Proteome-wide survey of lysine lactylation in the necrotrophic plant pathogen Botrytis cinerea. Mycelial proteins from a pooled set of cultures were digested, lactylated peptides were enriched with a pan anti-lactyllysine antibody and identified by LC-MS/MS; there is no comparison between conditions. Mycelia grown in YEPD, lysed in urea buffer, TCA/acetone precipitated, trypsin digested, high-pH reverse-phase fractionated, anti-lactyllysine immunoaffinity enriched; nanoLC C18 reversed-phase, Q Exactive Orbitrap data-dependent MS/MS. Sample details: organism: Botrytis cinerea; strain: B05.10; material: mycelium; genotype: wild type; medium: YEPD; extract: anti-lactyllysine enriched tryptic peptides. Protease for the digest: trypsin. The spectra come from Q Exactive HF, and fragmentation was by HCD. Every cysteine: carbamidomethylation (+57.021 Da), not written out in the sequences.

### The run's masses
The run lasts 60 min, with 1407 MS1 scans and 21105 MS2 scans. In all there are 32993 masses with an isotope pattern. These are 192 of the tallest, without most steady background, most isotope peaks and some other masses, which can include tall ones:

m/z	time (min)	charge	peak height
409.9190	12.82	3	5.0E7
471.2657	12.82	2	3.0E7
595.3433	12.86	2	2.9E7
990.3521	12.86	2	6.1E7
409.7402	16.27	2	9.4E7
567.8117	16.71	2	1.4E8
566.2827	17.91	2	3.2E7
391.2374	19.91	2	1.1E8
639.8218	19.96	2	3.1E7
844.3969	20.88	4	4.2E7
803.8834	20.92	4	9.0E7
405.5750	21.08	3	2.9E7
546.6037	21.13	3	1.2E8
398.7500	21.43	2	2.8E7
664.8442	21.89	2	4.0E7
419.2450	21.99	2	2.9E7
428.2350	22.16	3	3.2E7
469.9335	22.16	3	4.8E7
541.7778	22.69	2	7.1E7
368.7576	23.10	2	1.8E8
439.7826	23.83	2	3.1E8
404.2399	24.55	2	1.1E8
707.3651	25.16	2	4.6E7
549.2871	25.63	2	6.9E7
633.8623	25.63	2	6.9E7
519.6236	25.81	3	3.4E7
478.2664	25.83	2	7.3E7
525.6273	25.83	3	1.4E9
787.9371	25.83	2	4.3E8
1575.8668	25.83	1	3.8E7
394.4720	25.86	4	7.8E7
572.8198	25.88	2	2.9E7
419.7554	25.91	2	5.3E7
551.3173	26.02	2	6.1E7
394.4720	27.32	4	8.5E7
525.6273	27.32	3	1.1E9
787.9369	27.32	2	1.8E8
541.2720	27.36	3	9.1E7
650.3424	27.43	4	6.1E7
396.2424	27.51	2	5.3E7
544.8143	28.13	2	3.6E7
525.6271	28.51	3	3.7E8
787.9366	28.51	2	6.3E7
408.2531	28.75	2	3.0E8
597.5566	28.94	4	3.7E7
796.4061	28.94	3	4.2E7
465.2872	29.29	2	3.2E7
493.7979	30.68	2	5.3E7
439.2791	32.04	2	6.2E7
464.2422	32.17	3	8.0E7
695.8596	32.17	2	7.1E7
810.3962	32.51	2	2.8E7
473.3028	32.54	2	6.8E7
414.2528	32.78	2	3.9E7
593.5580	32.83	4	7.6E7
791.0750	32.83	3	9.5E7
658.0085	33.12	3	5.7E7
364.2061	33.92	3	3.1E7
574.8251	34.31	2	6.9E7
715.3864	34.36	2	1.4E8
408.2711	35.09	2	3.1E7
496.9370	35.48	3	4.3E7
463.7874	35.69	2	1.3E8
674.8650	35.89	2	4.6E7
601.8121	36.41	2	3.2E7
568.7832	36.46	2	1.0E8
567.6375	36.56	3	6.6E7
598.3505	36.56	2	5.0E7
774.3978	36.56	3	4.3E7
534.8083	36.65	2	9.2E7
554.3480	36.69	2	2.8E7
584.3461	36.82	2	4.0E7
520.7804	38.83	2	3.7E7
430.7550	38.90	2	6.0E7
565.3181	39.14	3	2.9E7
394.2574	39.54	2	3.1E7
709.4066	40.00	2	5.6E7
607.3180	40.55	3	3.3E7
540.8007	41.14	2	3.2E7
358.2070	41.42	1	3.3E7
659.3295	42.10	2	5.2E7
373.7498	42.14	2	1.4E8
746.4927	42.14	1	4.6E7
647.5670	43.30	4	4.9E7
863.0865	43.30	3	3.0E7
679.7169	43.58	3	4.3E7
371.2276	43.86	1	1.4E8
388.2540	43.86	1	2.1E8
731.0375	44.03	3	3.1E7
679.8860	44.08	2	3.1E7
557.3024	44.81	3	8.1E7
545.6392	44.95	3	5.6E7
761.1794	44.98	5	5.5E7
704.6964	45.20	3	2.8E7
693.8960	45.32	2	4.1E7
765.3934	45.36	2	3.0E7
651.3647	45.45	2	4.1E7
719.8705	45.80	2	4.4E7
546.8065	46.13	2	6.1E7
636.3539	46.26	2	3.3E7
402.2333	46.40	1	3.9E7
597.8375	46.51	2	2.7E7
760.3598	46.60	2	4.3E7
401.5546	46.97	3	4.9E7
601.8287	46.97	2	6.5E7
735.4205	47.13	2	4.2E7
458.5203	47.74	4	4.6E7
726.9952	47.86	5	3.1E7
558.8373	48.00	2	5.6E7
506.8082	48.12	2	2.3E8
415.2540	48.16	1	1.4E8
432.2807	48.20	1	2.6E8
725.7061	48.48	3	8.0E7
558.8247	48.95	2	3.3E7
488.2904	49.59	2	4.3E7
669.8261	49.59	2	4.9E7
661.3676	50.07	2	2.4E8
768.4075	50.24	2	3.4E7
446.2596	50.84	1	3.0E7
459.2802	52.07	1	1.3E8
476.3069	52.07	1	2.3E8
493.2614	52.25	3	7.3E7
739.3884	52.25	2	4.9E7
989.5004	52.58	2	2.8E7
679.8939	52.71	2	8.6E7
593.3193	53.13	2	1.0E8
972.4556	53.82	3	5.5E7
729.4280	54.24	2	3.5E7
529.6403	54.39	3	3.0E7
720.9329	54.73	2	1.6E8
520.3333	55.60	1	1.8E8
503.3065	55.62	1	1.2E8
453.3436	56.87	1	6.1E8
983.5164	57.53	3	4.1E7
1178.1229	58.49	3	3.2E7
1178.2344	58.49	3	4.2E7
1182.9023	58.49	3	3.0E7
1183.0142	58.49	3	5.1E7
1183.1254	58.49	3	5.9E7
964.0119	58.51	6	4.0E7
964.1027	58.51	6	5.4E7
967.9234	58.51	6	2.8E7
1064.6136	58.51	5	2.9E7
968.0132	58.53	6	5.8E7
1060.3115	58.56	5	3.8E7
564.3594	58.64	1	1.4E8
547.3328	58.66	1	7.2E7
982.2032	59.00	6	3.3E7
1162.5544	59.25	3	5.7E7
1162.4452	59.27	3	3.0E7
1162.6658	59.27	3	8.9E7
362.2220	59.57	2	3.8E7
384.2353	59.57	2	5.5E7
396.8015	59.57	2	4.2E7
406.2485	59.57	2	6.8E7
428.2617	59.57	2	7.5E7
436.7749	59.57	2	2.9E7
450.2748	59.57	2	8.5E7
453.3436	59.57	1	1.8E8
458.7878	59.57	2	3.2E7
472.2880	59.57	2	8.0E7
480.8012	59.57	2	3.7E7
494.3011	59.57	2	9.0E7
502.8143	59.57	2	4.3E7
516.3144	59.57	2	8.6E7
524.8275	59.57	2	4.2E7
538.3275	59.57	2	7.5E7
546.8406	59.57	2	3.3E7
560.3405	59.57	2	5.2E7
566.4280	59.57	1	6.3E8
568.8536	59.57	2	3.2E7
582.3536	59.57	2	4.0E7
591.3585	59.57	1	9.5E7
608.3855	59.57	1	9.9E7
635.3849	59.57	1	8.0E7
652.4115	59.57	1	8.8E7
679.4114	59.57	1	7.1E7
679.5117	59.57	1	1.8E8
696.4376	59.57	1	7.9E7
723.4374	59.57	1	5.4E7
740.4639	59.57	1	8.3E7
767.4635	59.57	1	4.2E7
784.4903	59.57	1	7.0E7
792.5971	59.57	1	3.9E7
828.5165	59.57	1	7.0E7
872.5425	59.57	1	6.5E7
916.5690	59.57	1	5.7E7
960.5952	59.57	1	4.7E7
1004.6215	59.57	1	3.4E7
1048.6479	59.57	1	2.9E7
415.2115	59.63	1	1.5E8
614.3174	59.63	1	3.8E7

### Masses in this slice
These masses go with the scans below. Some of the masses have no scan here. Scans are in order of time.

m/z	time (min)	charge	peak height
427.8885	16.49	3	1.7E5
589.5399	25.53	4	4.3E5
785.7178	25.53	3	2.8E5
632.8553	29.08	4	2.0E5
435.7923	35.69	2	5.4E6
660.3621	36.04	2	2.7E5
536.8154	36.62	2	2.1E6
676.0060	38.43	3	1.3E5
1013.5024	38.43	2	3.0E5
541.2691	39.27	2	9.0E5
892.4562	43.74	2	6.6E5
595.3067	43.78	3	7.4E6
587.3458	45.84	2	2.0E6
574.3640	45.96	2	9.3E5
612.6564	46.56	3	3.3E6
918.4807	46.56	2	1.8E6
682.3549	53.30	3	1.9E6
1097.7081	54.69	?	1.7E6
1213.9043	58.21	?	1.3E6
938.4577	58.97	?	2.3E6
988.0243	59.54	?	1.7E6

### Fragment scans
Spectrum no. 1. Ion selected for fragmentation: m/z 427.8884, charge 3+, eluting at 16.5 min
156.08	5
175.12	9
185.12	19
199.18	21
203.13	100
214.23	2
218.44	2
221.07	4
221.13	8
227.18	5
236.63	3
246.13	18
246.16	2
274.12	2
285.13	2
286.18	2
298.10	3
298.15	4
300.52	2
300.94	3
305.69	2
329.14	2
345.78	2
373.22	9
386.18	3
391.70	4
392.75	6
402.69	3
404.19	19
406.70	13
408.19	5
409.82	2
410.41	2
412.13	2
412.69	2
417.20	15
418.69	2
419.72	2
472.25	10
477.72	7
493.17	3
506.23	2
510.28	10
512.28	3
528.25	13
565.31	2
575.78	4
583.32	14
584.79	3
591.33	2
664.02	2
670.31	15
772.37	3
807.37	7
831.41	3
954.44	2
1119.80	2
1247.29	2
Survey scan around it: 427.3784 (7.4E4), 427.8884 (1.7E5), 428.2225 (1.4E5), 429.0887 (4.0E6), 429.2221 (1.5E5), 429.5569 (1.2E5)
Rank 1: LITFHCHPTR
Confidence: 0.99
Annotation: 175.12 [y1]; 199.18 [a2]; 227.18 [b2]; 373.22 [y3]; 386.18 [internal-TFH]; 404.19 [y6^2]; 477.72 [y7^2]; 510.28 [y4]; 528.25 [y8^2]; 575.78 [y9-H2O^2]; 584.79 [y9^2]; 670.31 [y5]; 807.37 [y6]; 954.44 [y7]

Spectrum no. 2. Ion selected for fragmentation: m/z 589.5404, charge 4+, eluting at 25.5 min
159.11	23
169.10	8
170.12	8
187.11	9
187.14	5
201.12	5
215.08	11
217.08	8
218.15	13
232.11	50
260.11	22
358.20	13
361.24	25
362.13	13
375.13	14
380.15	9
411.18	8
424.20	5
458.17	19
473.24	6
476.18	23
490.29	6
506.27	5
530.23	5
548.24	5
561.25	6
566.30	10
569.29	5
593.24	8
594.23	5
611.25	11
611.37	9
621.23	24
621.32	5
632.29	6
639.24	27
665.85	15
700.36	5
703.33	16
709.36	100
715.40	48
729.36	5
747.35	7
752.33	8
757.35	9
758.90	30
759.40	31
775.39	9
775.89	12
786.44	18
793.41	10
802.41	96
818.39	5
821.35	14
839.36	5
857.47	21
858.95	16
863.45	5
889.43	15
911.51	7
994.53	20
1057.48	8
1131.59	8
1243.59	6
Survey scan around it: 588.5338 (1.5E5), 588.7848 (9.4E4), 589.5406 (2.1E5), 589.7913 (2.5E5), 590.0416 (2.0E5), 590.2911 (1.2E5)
Rank 1: CVDTYISVSAQHHAAPQEK(hib)K
Confidence: 0.85
Annotation: 159.11 [internal-SV-CO]; 169.10 [internal-AP]; 187.11 [internal-SV]; 201.12 [internal-IS]; 217.08 [internal-DT]; 232.11 [a2]; 260.11 [b2]; 358.20 [y5^2]; 361.24 [y2]; 362.13 [internal-DTY-H2O]; 375.13 [b3]; 380.15 [internal-DTY]; 424.20 [internal-SAQH]; 458.17 [b4-H2O]; 473.24 [y12^3]; 476.18 [b4]; 490.29 [y3]; 506.27 [y13^3]; 566.30 [y9^2]; 569.29 [internal-PQEK(hib)]; 611.25 [a5]; 621.23 [b5-H2O]; 621.32 [y10-H2O^2]; 639.24 [b5]; 665.85 [y11^2]; 700.36 [y12-H2O^2]; 709.36 [y12^2]; 715.40 [y5]; 752.33 [b6]; 758.90 [y13^2]; 759.40 [y13^2 13C]; 786.44 [y6]; 793.41 [y14-H2O^2]; 802.41 [y14^2]; 821.35 [b7-H2O]; 839.36 [b7]; 857.47 [y7]; 858.95 [y15^2]; 994.53 [y8]; 1131.59 [y9]

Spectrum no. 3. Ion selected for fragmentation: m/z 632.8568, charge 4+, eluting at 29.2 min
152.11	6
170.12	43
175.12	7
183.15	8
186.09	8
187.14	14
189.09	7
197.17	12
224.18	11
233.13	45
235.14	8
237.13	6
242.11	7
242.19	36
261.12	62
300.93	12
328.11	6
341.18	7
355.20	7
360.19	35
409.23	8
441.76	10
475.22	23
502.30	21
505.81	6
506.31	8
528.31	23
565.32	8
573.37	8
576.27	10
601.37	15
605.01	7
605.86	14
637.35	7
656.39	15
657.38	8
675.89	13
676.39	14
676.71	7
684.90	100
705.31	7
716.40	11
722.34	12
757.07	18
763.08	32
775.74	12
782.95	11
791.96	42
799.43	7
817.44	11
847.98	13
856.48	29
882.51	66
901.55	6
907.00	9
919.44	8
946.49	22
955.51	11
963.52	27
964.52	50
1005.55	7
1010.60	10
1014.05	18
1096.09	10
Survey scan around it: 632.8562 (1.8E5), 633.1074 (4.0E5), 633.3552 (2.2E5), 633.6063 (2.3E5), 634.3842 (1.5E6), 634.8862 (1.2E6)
Rank 1: KIPYVDTEK(hib)GTTVKPEKPNGIK
Confidence: 0.90
Annotation: 224.18 [b2-H2O]; 233.13 [internal-PY-CO]; 242.19 [b2]; 261.12 [internal-PY]; 355.20 [internal-KPE]; 360.19 [internal-PYV]; 409.23 [b7^2]; 441.76 [y8^2]; 475.22 [internal-PYVD]; 502.30 [b4]; 505.81 [y9^2]; 506.31 [y9^2 13C]; 528.31 [y5]; 573.37 [a5]; 576.27 [internal-PYVDT]; 601.37 [b5]; 605.01 [y16^3]; 605.86 [y11^2]; 656.39 [y12^2]; 675.89 [y13-H2O^2]; 676.39 [y13-NH3^2]; 684.90 [y13^2]; 705.31 [internal-PYVDTE]; 716.40 [b6]; 757.07 [b20^3]; 763.08 [y20^3]; 782.95 [y14-H2O^2]; 791.96 [y14^2]; 799.43 [b7-H2O]; 817.44 [b7]; 847.98 [y15-NH3^2]; 856.48 [y15^2]; 882.51 [y8]; 907.00 [y16^2]; 946.49 [b8]; 955.51 [y17-H2O^2]; 964.52 [y17^2]; 1010.60 [y9]; 1014.05 [y18^2]

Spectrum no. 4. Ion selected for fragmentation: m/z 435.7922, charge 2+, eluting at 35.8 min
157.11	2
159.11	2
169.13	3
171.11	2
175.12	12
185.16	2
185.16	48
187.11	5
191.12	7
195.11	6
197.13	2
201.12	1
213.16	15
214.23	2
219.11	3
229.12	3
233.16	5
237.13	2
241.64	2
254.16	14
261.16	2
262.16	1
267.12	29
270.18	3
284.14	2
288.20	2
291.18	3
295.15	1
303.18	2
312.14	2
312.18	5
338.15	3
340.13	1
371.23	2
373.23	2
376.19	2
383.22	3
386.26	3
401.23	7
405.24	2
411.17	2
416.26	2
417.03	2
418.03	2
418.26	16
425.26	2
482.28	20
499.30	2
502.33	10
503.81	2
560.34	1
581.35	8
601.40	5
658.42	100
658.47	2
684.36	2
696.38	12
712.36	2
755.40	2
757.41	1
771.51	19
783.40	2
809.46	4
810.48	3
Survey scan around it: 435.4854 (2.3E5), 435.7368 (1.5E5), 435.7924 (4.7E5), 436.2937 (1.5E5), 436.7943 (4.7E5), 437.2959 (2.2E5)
Rank 1: VLGVK(hib)LR
Confidence: 0.90
Annotation: 157.11 [y1-H2O]; 171.11 [internal-LG]; 175.12 [y1]; 185.16 [a2]; 213.16 [b2]; 270.18 [b3]; 288.20 [y2]; 371.23 [internal-GVK(hib)]; 386.26 [y6^2]; 502.33 [y3]; 601.40 [y4]; 658.42 [y5]; 771.51 [y6]

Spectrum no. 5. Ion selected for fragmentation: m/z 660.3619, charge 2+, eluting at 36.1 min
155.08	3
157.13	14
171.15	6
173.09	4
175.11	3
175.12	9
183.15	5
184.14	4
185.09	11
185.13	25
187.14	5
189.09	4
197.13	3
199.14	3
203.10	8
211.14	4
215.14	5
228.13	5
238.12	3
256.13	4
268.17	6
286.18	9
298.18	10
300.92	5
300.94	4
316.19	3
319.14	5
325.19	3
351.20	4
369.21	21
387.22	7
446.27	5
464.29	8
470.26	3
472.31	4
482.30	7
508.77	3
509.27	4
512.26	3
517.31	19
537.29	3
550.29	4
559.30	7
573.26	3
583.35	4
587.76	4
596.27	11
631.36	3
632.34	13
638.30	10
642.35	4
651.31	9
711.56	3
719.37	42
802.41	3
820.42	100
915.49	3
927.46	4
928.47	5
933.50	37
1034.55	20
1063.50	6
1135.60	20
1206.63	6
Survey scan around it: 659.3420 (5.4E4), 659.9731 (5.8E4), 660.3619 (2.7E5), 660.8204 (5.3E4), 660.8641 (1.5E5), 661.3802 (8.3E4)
Rank 1: LATTLTSDASALR
Confidence: 0.99
Annotation: 155.08 [internal-AT-H2O]; 157.13 [a2]; 173.09 [internal-AT]; 175.11 [internal-TT-CO]; 175.12 [y1]; 185.09 [internal-TT-H2O]; 185.13 [b2]; 187.14 [internal-TL-CO]; 189.09 [internal-TS]; 197.13 [internal-TL-H2O]; 203.10 [internal-TT]; 215.14 [internal-TL]; 268.17 [b3-H2O]; 286.18 [b3]; 298.18 [internal-TTL-H2O]; 316.19 [internal-TTL]; 369.21 [b4-H2O]; 387.22 [b4]; 446.27 [y4]; 482.30 [b5-H2O]; 508.77 [y10-H2O^2]; 517.31 [y5]; 559.30 [y11-H2O^2]; 583.35 [b6-H2O]; 632.34 [y6]; 719.37 [y7]; 802.41 [y8-H2O]; 820.42 [y8]; 915.49 [y9-H2O]; 933.50 [y9]; 1034.55 [y10]; 1135.60 [y11]; 1206.63 [y12]

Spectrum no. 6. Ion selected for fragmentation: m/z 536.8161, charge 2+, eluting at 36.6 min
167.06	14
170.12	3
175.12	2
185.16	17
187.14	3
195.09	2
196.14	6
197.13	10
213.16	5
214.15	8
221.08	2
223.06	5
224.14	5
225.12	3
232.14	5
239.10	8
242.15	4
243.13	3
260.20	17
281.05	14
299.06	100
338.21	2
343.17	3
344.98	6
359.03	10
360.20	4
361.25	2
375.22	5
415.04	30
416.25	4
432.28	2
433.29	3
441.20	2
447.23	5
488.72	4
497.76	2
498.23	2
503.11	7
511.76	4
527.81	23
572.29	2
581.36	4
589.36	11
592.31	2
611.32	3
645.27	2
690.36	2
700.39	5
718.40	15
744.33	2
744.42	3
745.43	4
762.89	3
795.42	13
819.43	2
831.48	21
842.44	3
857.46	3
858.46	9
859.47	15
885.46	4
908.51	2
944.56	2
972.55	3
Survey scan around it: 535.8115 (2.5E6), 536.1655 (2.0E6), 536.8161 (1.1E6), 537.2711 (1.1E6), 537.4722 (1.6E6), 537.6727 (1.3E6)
Rank 1: QLLEK(hib)DLK
Confidence: 0.90
Annotation: 214.15 [a2]; 224.14 [b2-H2O]; 225.12 [b2-NH3]; 242.15 [b2]; 260.20 [y2]; 338.21 [b3-NH3]; 375.22 [y3]; 416.25 [y6^2]; 527.81 [precursor-H2O^2]; 572.29 [internal-LEK(hib)D]; 589.36 [y4]; 700.39 [y5-H2O]; 718.40 [y5]; 795.42 [b6-H2O]; 831.48 [y6]; 908.51 [b7-H2O]; 944.56 [y7]

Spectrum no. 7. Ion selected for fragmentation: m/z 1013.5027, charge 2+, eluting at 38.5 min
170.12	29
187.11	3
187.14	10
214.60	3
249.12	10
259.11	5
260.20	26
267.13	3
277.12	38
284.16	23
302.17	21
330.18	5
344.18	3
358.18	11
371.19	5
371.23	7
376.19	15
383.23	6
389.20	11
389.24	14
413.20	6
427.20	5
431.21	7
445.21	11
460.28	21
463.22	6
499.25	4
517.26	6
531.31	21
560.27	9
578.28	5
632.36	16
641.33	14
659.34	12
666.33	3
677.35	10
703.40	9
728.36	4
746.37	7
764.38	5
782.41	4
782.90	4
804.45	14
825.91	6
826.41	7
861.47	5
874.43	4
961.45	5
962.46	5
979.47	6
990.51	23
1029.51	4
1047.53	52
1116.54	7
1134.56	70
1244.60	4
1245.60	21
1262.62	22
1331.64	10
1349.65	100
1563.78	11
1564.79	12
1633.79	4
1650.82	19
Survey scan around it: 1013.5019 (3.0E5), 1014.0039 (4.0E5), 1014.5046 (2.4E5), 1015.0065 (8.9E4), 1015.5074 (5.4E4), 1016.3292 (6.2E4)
Rank 1: EFVSK(hib)SQSGEGTATAAELK
Confidence: 0.90
Annotation: 187.11 [internal-VS]; 249.12 [a2]; 259.11 [b2-H2O]; 260.20 [y2]; 277.12 [b2]; 284.16 [internal-SK(hib)-H2O]; 302.17 [internal-SK(hib)]; 358.18 [b3-H2O]; 371.19 [internal-SK(hib)S-H2O]; 371.23 [y3-H2O]; 376.19 [b3]; 389.20 [internal-SK(hib)S]; 389.24 [y3]; 445.21 [b4-H2O]; 460.28 [y4]; 463.22 [b4]; 517.26 [internal-SK(hib)SQ]; 531.31 [y5]; 632.36 [y6]; 659.34 [b5-H2O]; 666.33 [y14-H2O^2]; 677.35 [b5]; 703.40 [y7]; 746.37 [b6-H2O]; 764.38 [b6]; 804.45 [y8]; 825.91 [y16^2]; 826.41 [y16^2 13C]; 861.47 [y9]; 874.43 [b7-H2O]; 979.47 [b8]; 990.51 [y10]; 1029.51 [y11-H2O]; 1047.53 [y11]; 1134.56 [y12]; 1244.60 [y13-H2O]; 1245.60 [y13-NH3]; 1262.62 [y13]; 1331.64 [y14-H2O]; 1349.65 [y14]; 1563.78 [y15]; 1564.79 [y15 13C]; 1633.79 [y16-NH3]; 1650.82 [y16]

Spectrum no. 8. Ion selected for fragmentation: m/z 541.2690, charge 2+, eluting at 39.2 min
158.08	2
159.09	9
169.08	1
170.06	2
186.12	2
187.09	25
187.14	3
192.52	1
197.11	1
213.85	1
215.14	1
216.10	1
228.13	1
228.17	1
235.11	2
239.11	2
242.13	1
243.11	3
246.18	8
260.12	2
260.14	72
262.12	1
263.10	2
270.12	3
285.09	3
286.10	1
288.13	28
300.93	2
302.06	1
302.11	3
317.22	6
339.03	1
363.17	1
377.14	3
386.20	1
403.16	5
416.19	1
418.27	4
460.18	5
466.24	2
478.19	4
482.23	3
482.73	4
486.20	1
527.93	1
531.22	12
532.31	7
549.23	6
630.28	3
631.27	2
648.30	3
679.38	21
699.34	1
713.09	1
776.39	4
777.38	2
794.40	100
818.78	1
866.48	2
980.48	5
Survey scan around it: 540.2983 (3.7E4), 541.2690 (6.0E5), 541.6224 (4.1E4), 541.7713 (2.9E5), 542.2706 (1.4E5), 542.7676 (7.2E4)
Rank 1: TWDFNTAVK
Confidence: 0.99
Annotation: 159.09 [W immonium]; 216.10 [internal-NT]; 228.17 [y2-H2O]; 235.11 [internal-DF-CO]; 246.18 [y2]; 260.14 [a2]; 262.12 [internal-FN]; 263.10 [internal-DF]; 270.12 [b2-H2O]; 288.13 [b2]; 302.11 [internal-WD]; 317.22 [y3]; 363.17 [internal-FNT]; 377.14 [internal-DFN]; 386.20 [internal-NTAV]; 403.16 [b3]; 418.27 [y4]; 478.19 [internal-DFNT]; 482.23 [y8-NH3^2]; 482.73 [y8-NH3^2 13C]; 532.31 [y5]; 679.38 [y6]; 776.39 [y7-H2O]; 777.38 [y7-NH3]; 794.40 [y7]; 980.48 [y8]

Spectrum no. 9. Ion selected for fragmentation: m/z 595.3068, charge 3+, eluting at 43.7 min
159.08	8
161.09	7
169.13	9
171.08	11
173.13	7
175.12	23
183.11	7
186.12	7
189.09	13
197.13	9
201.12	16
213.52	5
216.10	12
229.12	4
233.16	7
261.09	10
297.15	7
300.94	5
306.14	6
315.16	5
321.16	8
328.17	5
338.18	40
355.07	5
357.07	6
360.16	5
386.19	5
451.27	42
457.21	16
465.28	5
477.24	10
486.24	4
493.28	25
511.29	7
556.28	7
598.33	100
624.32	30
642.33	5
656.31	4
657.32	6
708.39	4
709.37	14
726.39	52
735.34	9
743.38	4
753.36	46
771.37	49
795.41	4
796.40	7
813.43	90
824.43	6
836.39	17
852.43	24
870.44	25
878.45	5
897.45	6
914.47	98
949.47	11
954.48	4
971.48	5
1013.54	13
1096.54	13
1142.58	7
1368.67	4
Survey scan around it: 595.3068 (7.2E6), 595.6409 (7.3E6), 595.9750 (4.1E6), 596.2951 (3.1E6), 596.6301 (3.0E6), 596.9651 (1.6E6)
Rank 1: EGKPVMEVTSQFLYR
Confidence: 0.99
Annotation: 159.08 [a2]; 161.09 [internal-TS-CO]; 169.13 [internal-PV-CO]; 171.08 [internal-TS-H2O]; 173.13 [internal-VT-CO]; 175.12 [y1]; 183.11 [internal-VT-H2O]; 186.12 [internal-GK]; 189.09 [internal-TS]; 197.13 [internal-PV]; 201.12 [internal-VT]; 216.10 [internal-SQ]; 229.12 [internal-EV]; 261.09 [internal-ME]; 297.15 [b3-H2O]; 315.16 [b3]; 321.16 [y2-NH3]; 328.17 [internal-PVM]; 338.18 [y2]; 360.16 [internal-VME]; 386.19 [b7^2]; 451.27 [y3]; 457.21 [internal-PVME]; 477.24 [b9-H2O^2]; 486.24 [b9^2]; 493.28 [b5-H2O]; 511.29 [b5]; 556.28 [internal-PVMEV]; 598.33 [y4]; 624.32 [b6-H2O]; 642.33 [b6]; 657.32 [internal-PVMEVT]; 709.37 [y5-NH3]; 726.39 [y5]; 743.38 [a7]; 753.36 [b7-H2O]; 771.37 [b7]; 795.41 [y6-H2O]; 796.40 [y6-NH3]; 813.43 [y6]; 852.43 [b8-H2O]; 870.44 [b8]; 897.45 [y7-NH3]; 914.47 [y7]; 971.48 [b9]; 1013.54 [y8]; 1142.58 [y9]
Looks chimeric with: SAQGFTVFLTGYHSSGK (3+, m/z 596.30): 735.34 [y7]; 836.39 [y8]; 949.47 [y9]; 1096.54 [y10]

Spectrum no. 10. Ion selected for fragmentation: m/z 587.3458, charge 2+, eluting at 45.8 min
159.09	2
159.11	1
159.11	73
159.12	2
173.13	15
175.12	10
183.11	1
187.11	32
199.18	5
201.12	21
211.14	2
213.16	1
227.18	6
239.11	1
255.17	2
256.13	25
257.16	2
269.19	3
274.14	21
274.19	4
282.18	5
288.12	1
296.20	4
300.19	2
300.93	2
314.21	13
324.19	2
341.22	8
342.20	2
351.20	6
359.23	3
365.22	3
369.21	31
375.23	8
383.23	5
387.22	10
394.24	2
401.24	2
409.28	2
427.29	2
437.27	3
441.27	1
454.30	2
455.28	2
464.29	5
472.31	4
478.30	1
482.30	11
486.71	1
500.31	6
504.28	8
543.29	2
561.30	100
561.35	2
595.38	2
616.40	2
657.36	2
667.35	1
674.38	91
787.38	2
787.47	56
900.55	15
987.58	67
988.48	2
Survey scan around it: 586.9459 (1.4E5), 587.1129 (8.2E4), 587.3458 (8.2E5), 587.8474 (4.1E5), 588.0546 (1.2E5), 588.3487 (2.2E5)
Rank 1: SVSLLLGETVR
Confidence: 0.99
Annotation: 159.11 [a2]; 173.13 [internal-SL-CO]; 175.12 [y1]; 183.11 [internal-SL-H2O]; 187.11 [b2]; 199.18 [internal-LL-CO]; 201.12 [internal-SL]; 227.18 [internal-LL]; 256.13 [b3-H2O]; 257.16 [y2-NH3]; 274.14 [b3]; 274.19 [y2]; 282.18 [internal-VSL-H2O]; 288.12 [internal-GET]; 296.20 [internal-SLL-H2O]; 300.19 [internal-VSL]; 314.21 [internal-SLL]; 359.23 [a4]; 369.21 [b4-H2O]; 375.23 [y3]; 387.22 [b4]; 394.24 [y7^2]; 427.29 [internal-SLLL]; 472.31 [a5]; 482.30 [b5-H2O]; 500.31 [b5]; 504.28 [y4]; 543.29 [y5-H2O]; 561.30 [y5]; 595.38 [b6-H2O]; 657.36 [y6-NH3]; 674.38 [y6]; 787.47 [y7]; 900.55 [y8]; 987.58 [y9]

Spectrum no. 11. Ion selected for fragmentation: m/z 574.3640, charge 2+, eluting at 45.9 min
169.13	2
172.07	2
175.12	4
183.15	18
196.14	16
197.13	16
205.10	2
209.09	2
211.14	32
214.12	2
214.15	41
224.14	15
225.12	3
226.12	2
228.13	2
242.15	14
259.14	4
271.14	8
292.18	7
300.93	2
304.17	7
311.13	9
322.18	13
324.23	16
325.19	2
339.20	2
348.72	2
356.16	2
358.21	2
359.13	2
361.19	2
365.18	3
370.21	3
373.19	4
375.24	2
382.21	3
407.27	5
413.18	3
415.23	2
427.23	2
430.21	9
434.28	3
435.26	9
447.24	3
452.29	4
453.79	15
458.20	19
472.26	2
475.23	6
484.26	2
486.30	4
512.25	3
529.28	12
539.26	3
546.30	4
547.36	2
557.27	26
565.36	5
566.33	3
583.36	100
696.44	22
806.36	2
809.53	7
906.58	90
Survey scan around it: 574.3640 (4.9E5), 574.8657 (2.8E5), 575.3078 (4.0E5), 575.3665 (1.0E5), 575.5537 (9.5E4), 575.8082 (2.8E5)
Rank 1: QLPLLPPK(hib)R
Confidence: 0.85
Annotation: 175.12 [y1]; 183.15 [internal-LP-CO]; 211.14 [internal-LP]; 214.15 [a2]; 224.14 [b2-H2O]; 225.12 [b2-NH3]; 242.15 [b2]; 292.18 [y4^2]; 322.18 [b3-NH3]; 324.23 [internal-LPL]; 339.20 [b3]; 348.72 [y5^2]; 434.28 [b4-H2O]; 435.26 [b4-NH3]; 452.29 [b4]; 453.79 [y7^2]; 486.30 [y3]; 547.36 [b5-H2O]; 565.36 [precursor-H2O^2]; 566.33 [y4-NH3]; 583.36 [y4]; 696.44 [y5]; 809.53 [y6]; 906.58 [y7]

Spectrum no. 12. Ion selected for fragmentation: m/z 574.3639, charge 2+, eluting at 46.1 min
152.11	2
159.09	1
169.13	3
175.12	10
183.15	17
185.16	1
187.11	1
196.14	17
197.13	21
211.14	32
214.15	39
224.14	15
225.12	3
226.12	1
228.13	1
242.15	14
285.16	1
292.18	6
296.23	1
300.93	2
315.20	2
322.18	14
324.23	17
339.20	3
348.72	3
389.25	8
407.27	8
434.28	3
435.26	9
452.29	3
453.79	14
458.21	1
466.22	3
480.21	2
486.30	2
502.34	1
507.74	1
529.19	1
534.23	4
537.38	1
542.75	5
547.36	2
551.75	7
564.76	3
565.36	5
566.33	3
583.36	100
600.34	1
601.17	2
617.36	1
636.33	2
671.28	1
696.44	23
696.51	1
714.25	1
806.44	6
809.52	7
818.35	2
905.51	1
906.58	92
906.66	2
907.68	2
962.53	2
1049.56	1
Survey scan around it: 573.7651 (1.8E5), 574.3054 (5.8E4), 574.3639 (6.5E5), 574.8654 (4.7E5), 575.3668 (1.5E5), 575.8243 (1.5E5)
Same precursor as scan 11 and at about the same time. The peaks in common include scan 11's y3, y4, y4^2, y5, y5^2, y6, y7 and y7^2.
Rank 1: QLPLLPPK(hib)R
Confidence: 0.90
Annotation: 175.12 [y1]; 183.15 [internal-LP-CO]; 211.14 [internal-LP]; 214.15 [a2]; 224.14 [b2-H2O]; 225.12 [b2-NH3]; 242.15 [b2]; 292.18 [y4^2]; 322.18 [b3-NH3]; 324.23 [internal-LPL]; 339.20 [b3]; 348.72 [y5^2]; 389.25 [y2]; 434.28 [b4-H2O]; 435.26 [b4-NH3]; 452.29 [b4]; 453.79 [y7^2]; 486.30 [y3]; 547.36 [b5-H2O]; 566.33 [y4-NH3]; 583.36 [y4]; 696.44 [y5]; 809.52 [y6]; 906.58 [y7]

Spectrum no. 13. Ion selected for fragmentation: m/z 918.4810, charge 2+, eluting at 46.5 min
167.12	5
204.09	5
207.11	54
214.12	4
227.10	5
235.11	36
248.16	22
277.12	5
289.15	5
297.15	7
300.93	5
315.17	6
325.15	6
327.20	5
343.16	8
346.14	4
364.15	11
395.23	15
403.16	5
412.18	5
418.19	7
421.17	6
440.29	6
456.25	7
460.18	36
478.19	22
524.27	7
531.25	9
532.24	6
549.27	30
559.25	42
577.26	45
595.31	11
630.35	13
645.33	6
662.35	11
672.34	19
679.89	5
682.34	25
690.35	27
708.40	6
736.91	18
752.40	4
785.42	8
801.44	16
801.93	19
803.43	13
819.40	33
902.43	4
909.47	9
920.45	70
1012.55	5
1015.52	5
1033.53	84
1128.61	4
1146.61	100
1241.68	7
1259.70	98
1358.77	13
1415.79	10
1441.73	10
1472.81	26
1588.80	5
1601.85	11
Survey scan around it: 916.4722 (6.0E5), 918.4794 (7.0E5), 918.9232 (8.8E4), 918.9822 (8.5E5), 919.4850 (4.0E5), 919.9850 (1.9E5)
Rank 1: SFEGGVIIITHSAEFTK
Confidence: 0.99
Annotation: 207.11 [a2]; 214.12 [internal-GGV]; 235.11 [b2]; 248.16 [y2]; 277.12 [internal-FE]; 327.20 [internal-GGVI]; 343.16 [internal-EGGV]; 346.14 [b3-H2O]; 364.15 [b3]; 395.23 [y3]; 403.16 [b4-H2O]; 421.17 [b4]; 460.18 [b5-H2O]; 478.19 [b5]; 524.27 [y4]; 549.27 [a6]; 559.25 [b6-H2O]; 577.26 [b6]; 595.31 [y5]; 630.35 [y11^2]; 662.35 [a7]; 672.34 [b7-H2O]; 679.89 [y12^2]; 682.34 [y6]; 690.35 [b7]; 708.40 [y13^2]; 736.91 [y14^2]; 785.42 [b8-H2O]; 801.44 [y15^2]; 801.93 [y15^2 13C]; 803.43 [b8]; 819.40 [y7]; 902.43 [y8-H2O]; 909.47 [precursor-H2O^2]; 920.45 [y8]; 1015.52 [y9-H2O]; 1033.53 [y9]; 1128.61 [y10-H2O]; 1146.61 [y10]; 1259.70 [y11]; 1358.77 [y12]; 1415.79 [y13]; 1441.73 [b14]; 1472.81 [y14]; 1588.80 [b15]; 1601.85 [y15]

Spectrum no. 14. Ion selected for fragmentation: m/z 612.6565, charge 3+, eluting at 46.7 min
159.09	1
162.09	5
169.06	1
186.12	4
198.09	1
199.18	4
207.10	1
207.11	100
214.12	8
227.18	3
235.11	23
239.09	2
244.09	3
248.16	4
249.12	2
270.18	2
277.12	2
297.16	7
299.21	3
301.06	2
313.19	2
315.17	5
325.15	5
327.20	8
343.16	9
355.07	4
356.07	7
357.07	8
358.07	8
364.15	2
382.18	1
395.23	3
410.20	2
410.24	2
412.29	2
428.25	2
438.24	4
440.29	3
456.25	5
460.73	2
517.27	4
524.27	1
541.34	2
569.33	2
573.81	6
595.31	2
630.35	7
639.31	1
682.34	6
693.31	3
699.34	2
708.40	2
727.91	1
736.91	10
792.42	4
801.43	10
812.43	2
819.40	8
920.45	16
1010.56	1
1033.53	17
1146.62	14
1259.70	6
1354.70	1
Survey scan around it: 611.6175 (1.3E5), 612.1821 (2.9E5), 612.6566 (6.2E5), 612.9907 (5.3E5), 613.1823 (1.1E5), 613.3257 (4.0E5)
The same neutral mass as scan 13, in a different charge state and at about the same time. Recurring here: that scan's y8, y9, y10, y11, y11^2, y13^2, y14^2 and y15^2.
Rank 1: SFEGGVIIITHSAEFTK
Confidence: 0.99
Annotation: 199.18 [internal-II-CO]; 207.11 [a2]; 214.12 [internal-GGV]; 227.18 [internal-II]; 235.11 [b2]; 244.09 [internal-EGG]; 248.16 [y2]; 249.12 [internal-FT]; 270.18 [internal-GVI]; 277.12 [internal-FE]; 327.20 [internal-GGVI]; 343.16 [internal-EGGV]; 364.15 [b3]; 395.23 [y3]; 410.20 [y7^2]; 460.73 [y8^2]; 517.27 [y9^2]; 524.27 [y4]; 573.81 [y10^2]; 595.31 [y5]; 630.35 [y11^2]; 682.34 [y6]; 708.40 [y13^2]; 727.91 [y14-H2O^2]; 736.91 [y14^2]; 792.42 [y15-H2O^2]; 801.43 [y15^2]; 819.40 [y7]; 920.45 [y8]; 1033.53 [y9]; 1146.62 [y10]; 1259.70 [y11]

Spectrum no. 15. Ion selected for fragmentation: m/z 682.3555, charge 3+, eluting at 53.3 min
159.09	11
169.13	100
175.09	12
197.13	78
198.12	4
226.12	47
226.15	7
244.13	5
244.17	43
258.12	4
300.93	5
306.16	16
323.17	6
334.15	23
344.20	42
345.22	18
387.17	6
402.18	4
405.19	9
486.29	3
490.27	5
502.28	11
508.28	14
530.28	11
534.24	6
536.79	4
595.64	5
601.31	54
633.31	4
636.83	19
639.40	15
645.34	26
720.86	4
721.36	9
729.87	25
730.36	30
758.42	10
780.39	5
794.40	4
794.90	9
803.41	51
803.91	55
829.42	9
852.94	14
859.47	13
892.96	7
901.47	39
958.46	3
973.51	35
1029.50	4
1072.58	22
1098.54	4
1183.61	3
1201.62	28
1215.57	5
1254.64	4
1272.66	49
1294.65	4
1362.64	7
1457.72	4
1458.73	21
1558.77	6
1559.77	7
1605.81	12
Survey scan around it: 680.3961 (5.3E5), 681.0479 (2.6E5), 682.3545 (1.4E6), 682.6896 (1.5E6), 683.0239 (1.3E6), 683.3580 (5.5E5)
Rank 1: GSVPVFWAEVNTLHYTPK
Confidence: 0.99
Annotation: 159.09 [W immonium]; 169.13 [internal-VP-CO]; 197.13 [internal-VP]; 226.12 [b3-H2O]; 226.15 [y2-H2O]; 244.13 [b3]; 244.17 [y2]; 258.12 [internal-WA]; 306.16 [internal-FW-CO]; 323.17 [y5^2]; 334.15 [internal-FW]; 344.20 [internal-PVF]; 345.22 [y3]; 387.17 [internal-WAE]; 402.18 [internal-HYT]; 405.19 [internal-FWA]; 490.27 [y4-H2O]; 508.28 [y4]; 530.28 [internal-PVFW]; 534.24 [internal-FWAE]; 536.79 [y9^2]; 601.31 [y10^2]; 636.83 [y11^2]; 645.34 [y5]; 720.86 [y12-H2O^2]; 721.36 [y12-NH3^2]; 729.87 [y12^2]; 758.42 [y6]; 794.40 [y13-H2O^2]; 803.41 [y13^2]; 803.91 [y13^2 13C]; 852.94 [y14^2]; 859.47 [y7]; 892.96 [y15-NH3^2]; 901.47 [y15^2]; 973.51 [y8]; 1072.58 [y9]; 1183.61 [y10-H2O]; 1201.62 [y10]; 1254.64 [y11-H2O]; 1272.66 [y11]; 1458.73 [y12]; 1605.81 [y13]

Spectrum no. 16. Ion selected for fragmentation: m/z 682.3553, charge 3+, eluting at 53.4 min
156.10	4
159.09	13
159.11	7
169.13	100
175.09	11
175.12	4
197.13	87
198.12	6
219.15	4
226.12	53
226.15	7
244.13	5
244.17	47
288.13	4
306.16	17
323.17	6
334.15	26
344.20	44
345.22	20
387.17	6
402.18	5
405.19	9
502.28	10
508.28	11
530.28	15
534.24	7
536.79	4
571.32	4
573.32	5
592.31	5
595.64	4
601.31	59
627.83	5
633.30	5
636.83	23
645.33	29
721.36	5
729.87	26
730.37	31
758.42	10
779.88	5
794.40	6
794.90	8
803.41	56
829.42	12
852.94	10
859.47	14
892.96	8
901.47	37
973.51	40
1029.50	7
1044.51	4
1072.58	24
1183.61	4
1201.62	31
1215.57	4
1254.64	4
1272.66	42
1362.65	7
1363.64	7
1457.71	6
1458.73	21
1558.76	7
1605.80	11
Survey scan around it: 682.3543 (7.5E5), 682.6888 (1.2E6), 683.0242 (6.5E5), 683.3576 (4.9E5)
Same precursor as scan 15 and at about the same time. Shared peaks include that scan's y11, y11^2, y12, y12^2, y13, y13^2, y14^2 and y15^2.
Rank 1: GSVPVFWAEVNTLHYTPK
Confidence: 0.99
Annotation: 159.09 [W immonium]; 169.13 [internal-VP-CO]; 197.13 [internal-VP]; 226.12 [b3-H2O]; 226.15 [y2-H2O]; 244.13 [b3]; 244.17 [y2]; 306.16 [internal-FW-CO]; 323.17 [y5^2]; 334.15 [internal-FW]; 344.20 [internal-PVF]; 345.22 [y3]; 387.17 [internal-WAE]; 402.18 [internal-HYT]; 405.19 [internal-FWA]; 508.28 [y4]; 530.28 [internal-PVFW]; 534.24 [internal-FWAE]; 536.79 [y9^2]; 592.31 [y10-H2O^2]; 601.31 [y10^2]; 627.83 [y11-H2O^2]; 636.83 [y11^2]; 645.33 [y5]; 721.36 [y12-NH3^2]; 729.87 [y12^2]; 758.42 [y6]; 794.40 [y13-H2O^2]; 794.90 [y13-H2O^2 13C]; 803.41 [y13^2]; 852.94 [y14^2]; 859.47 [y7]; 892.96 [y15-NH3^2]; 901.47 [y15^2]; 973.51 [y8]; 1072.58 [y9]; 1183.61 [y10-H2O]; 1201.62 [y10]; 1254.64 [y11-H2O]; 1272.66 [y11]; 1458.73 [y12]; 1605.80 [y13]

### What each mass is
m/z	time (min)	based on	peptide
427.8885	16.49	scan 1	LITFHCHPTR
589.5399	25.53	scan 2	CVDTYISVSAQHHAAPQEK(hib)K
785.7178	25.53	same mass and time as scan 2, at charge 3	CVDTYISVSAQHHAAPQEK(hib)K
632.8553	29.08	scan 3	KIPYVDTEK(hib)GTTVKPEKPNGIK
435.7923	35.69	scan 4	VLGVK(hib)LR
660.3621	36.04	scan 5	LATTLTSDASALR
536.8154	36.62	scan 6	QLLEK(hib)DLK
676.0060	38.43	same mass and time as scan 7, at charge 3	EFVSK(hib)SQSGEGTATAAELK
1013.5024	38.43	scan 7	EFVSK(hib)SQSGEGTATAAELK
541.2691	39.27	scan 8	TWDFNTAVK
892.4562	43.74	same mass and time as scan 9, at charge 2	EGKPVMEVTSQFLYR
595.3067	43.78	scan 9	EGKPVMEVTSQFLYR
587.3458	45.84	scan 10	SVSLLLGETVR
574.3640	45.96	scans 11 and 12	QLPLLPPK(hib)R
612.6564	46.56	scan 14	SFEGGVIIITHSAEFTK
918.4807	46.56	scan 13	SFEGGVIIITHSAEFTK
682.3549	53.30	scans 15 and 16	GSVPVFWAEVNTLHYTPK
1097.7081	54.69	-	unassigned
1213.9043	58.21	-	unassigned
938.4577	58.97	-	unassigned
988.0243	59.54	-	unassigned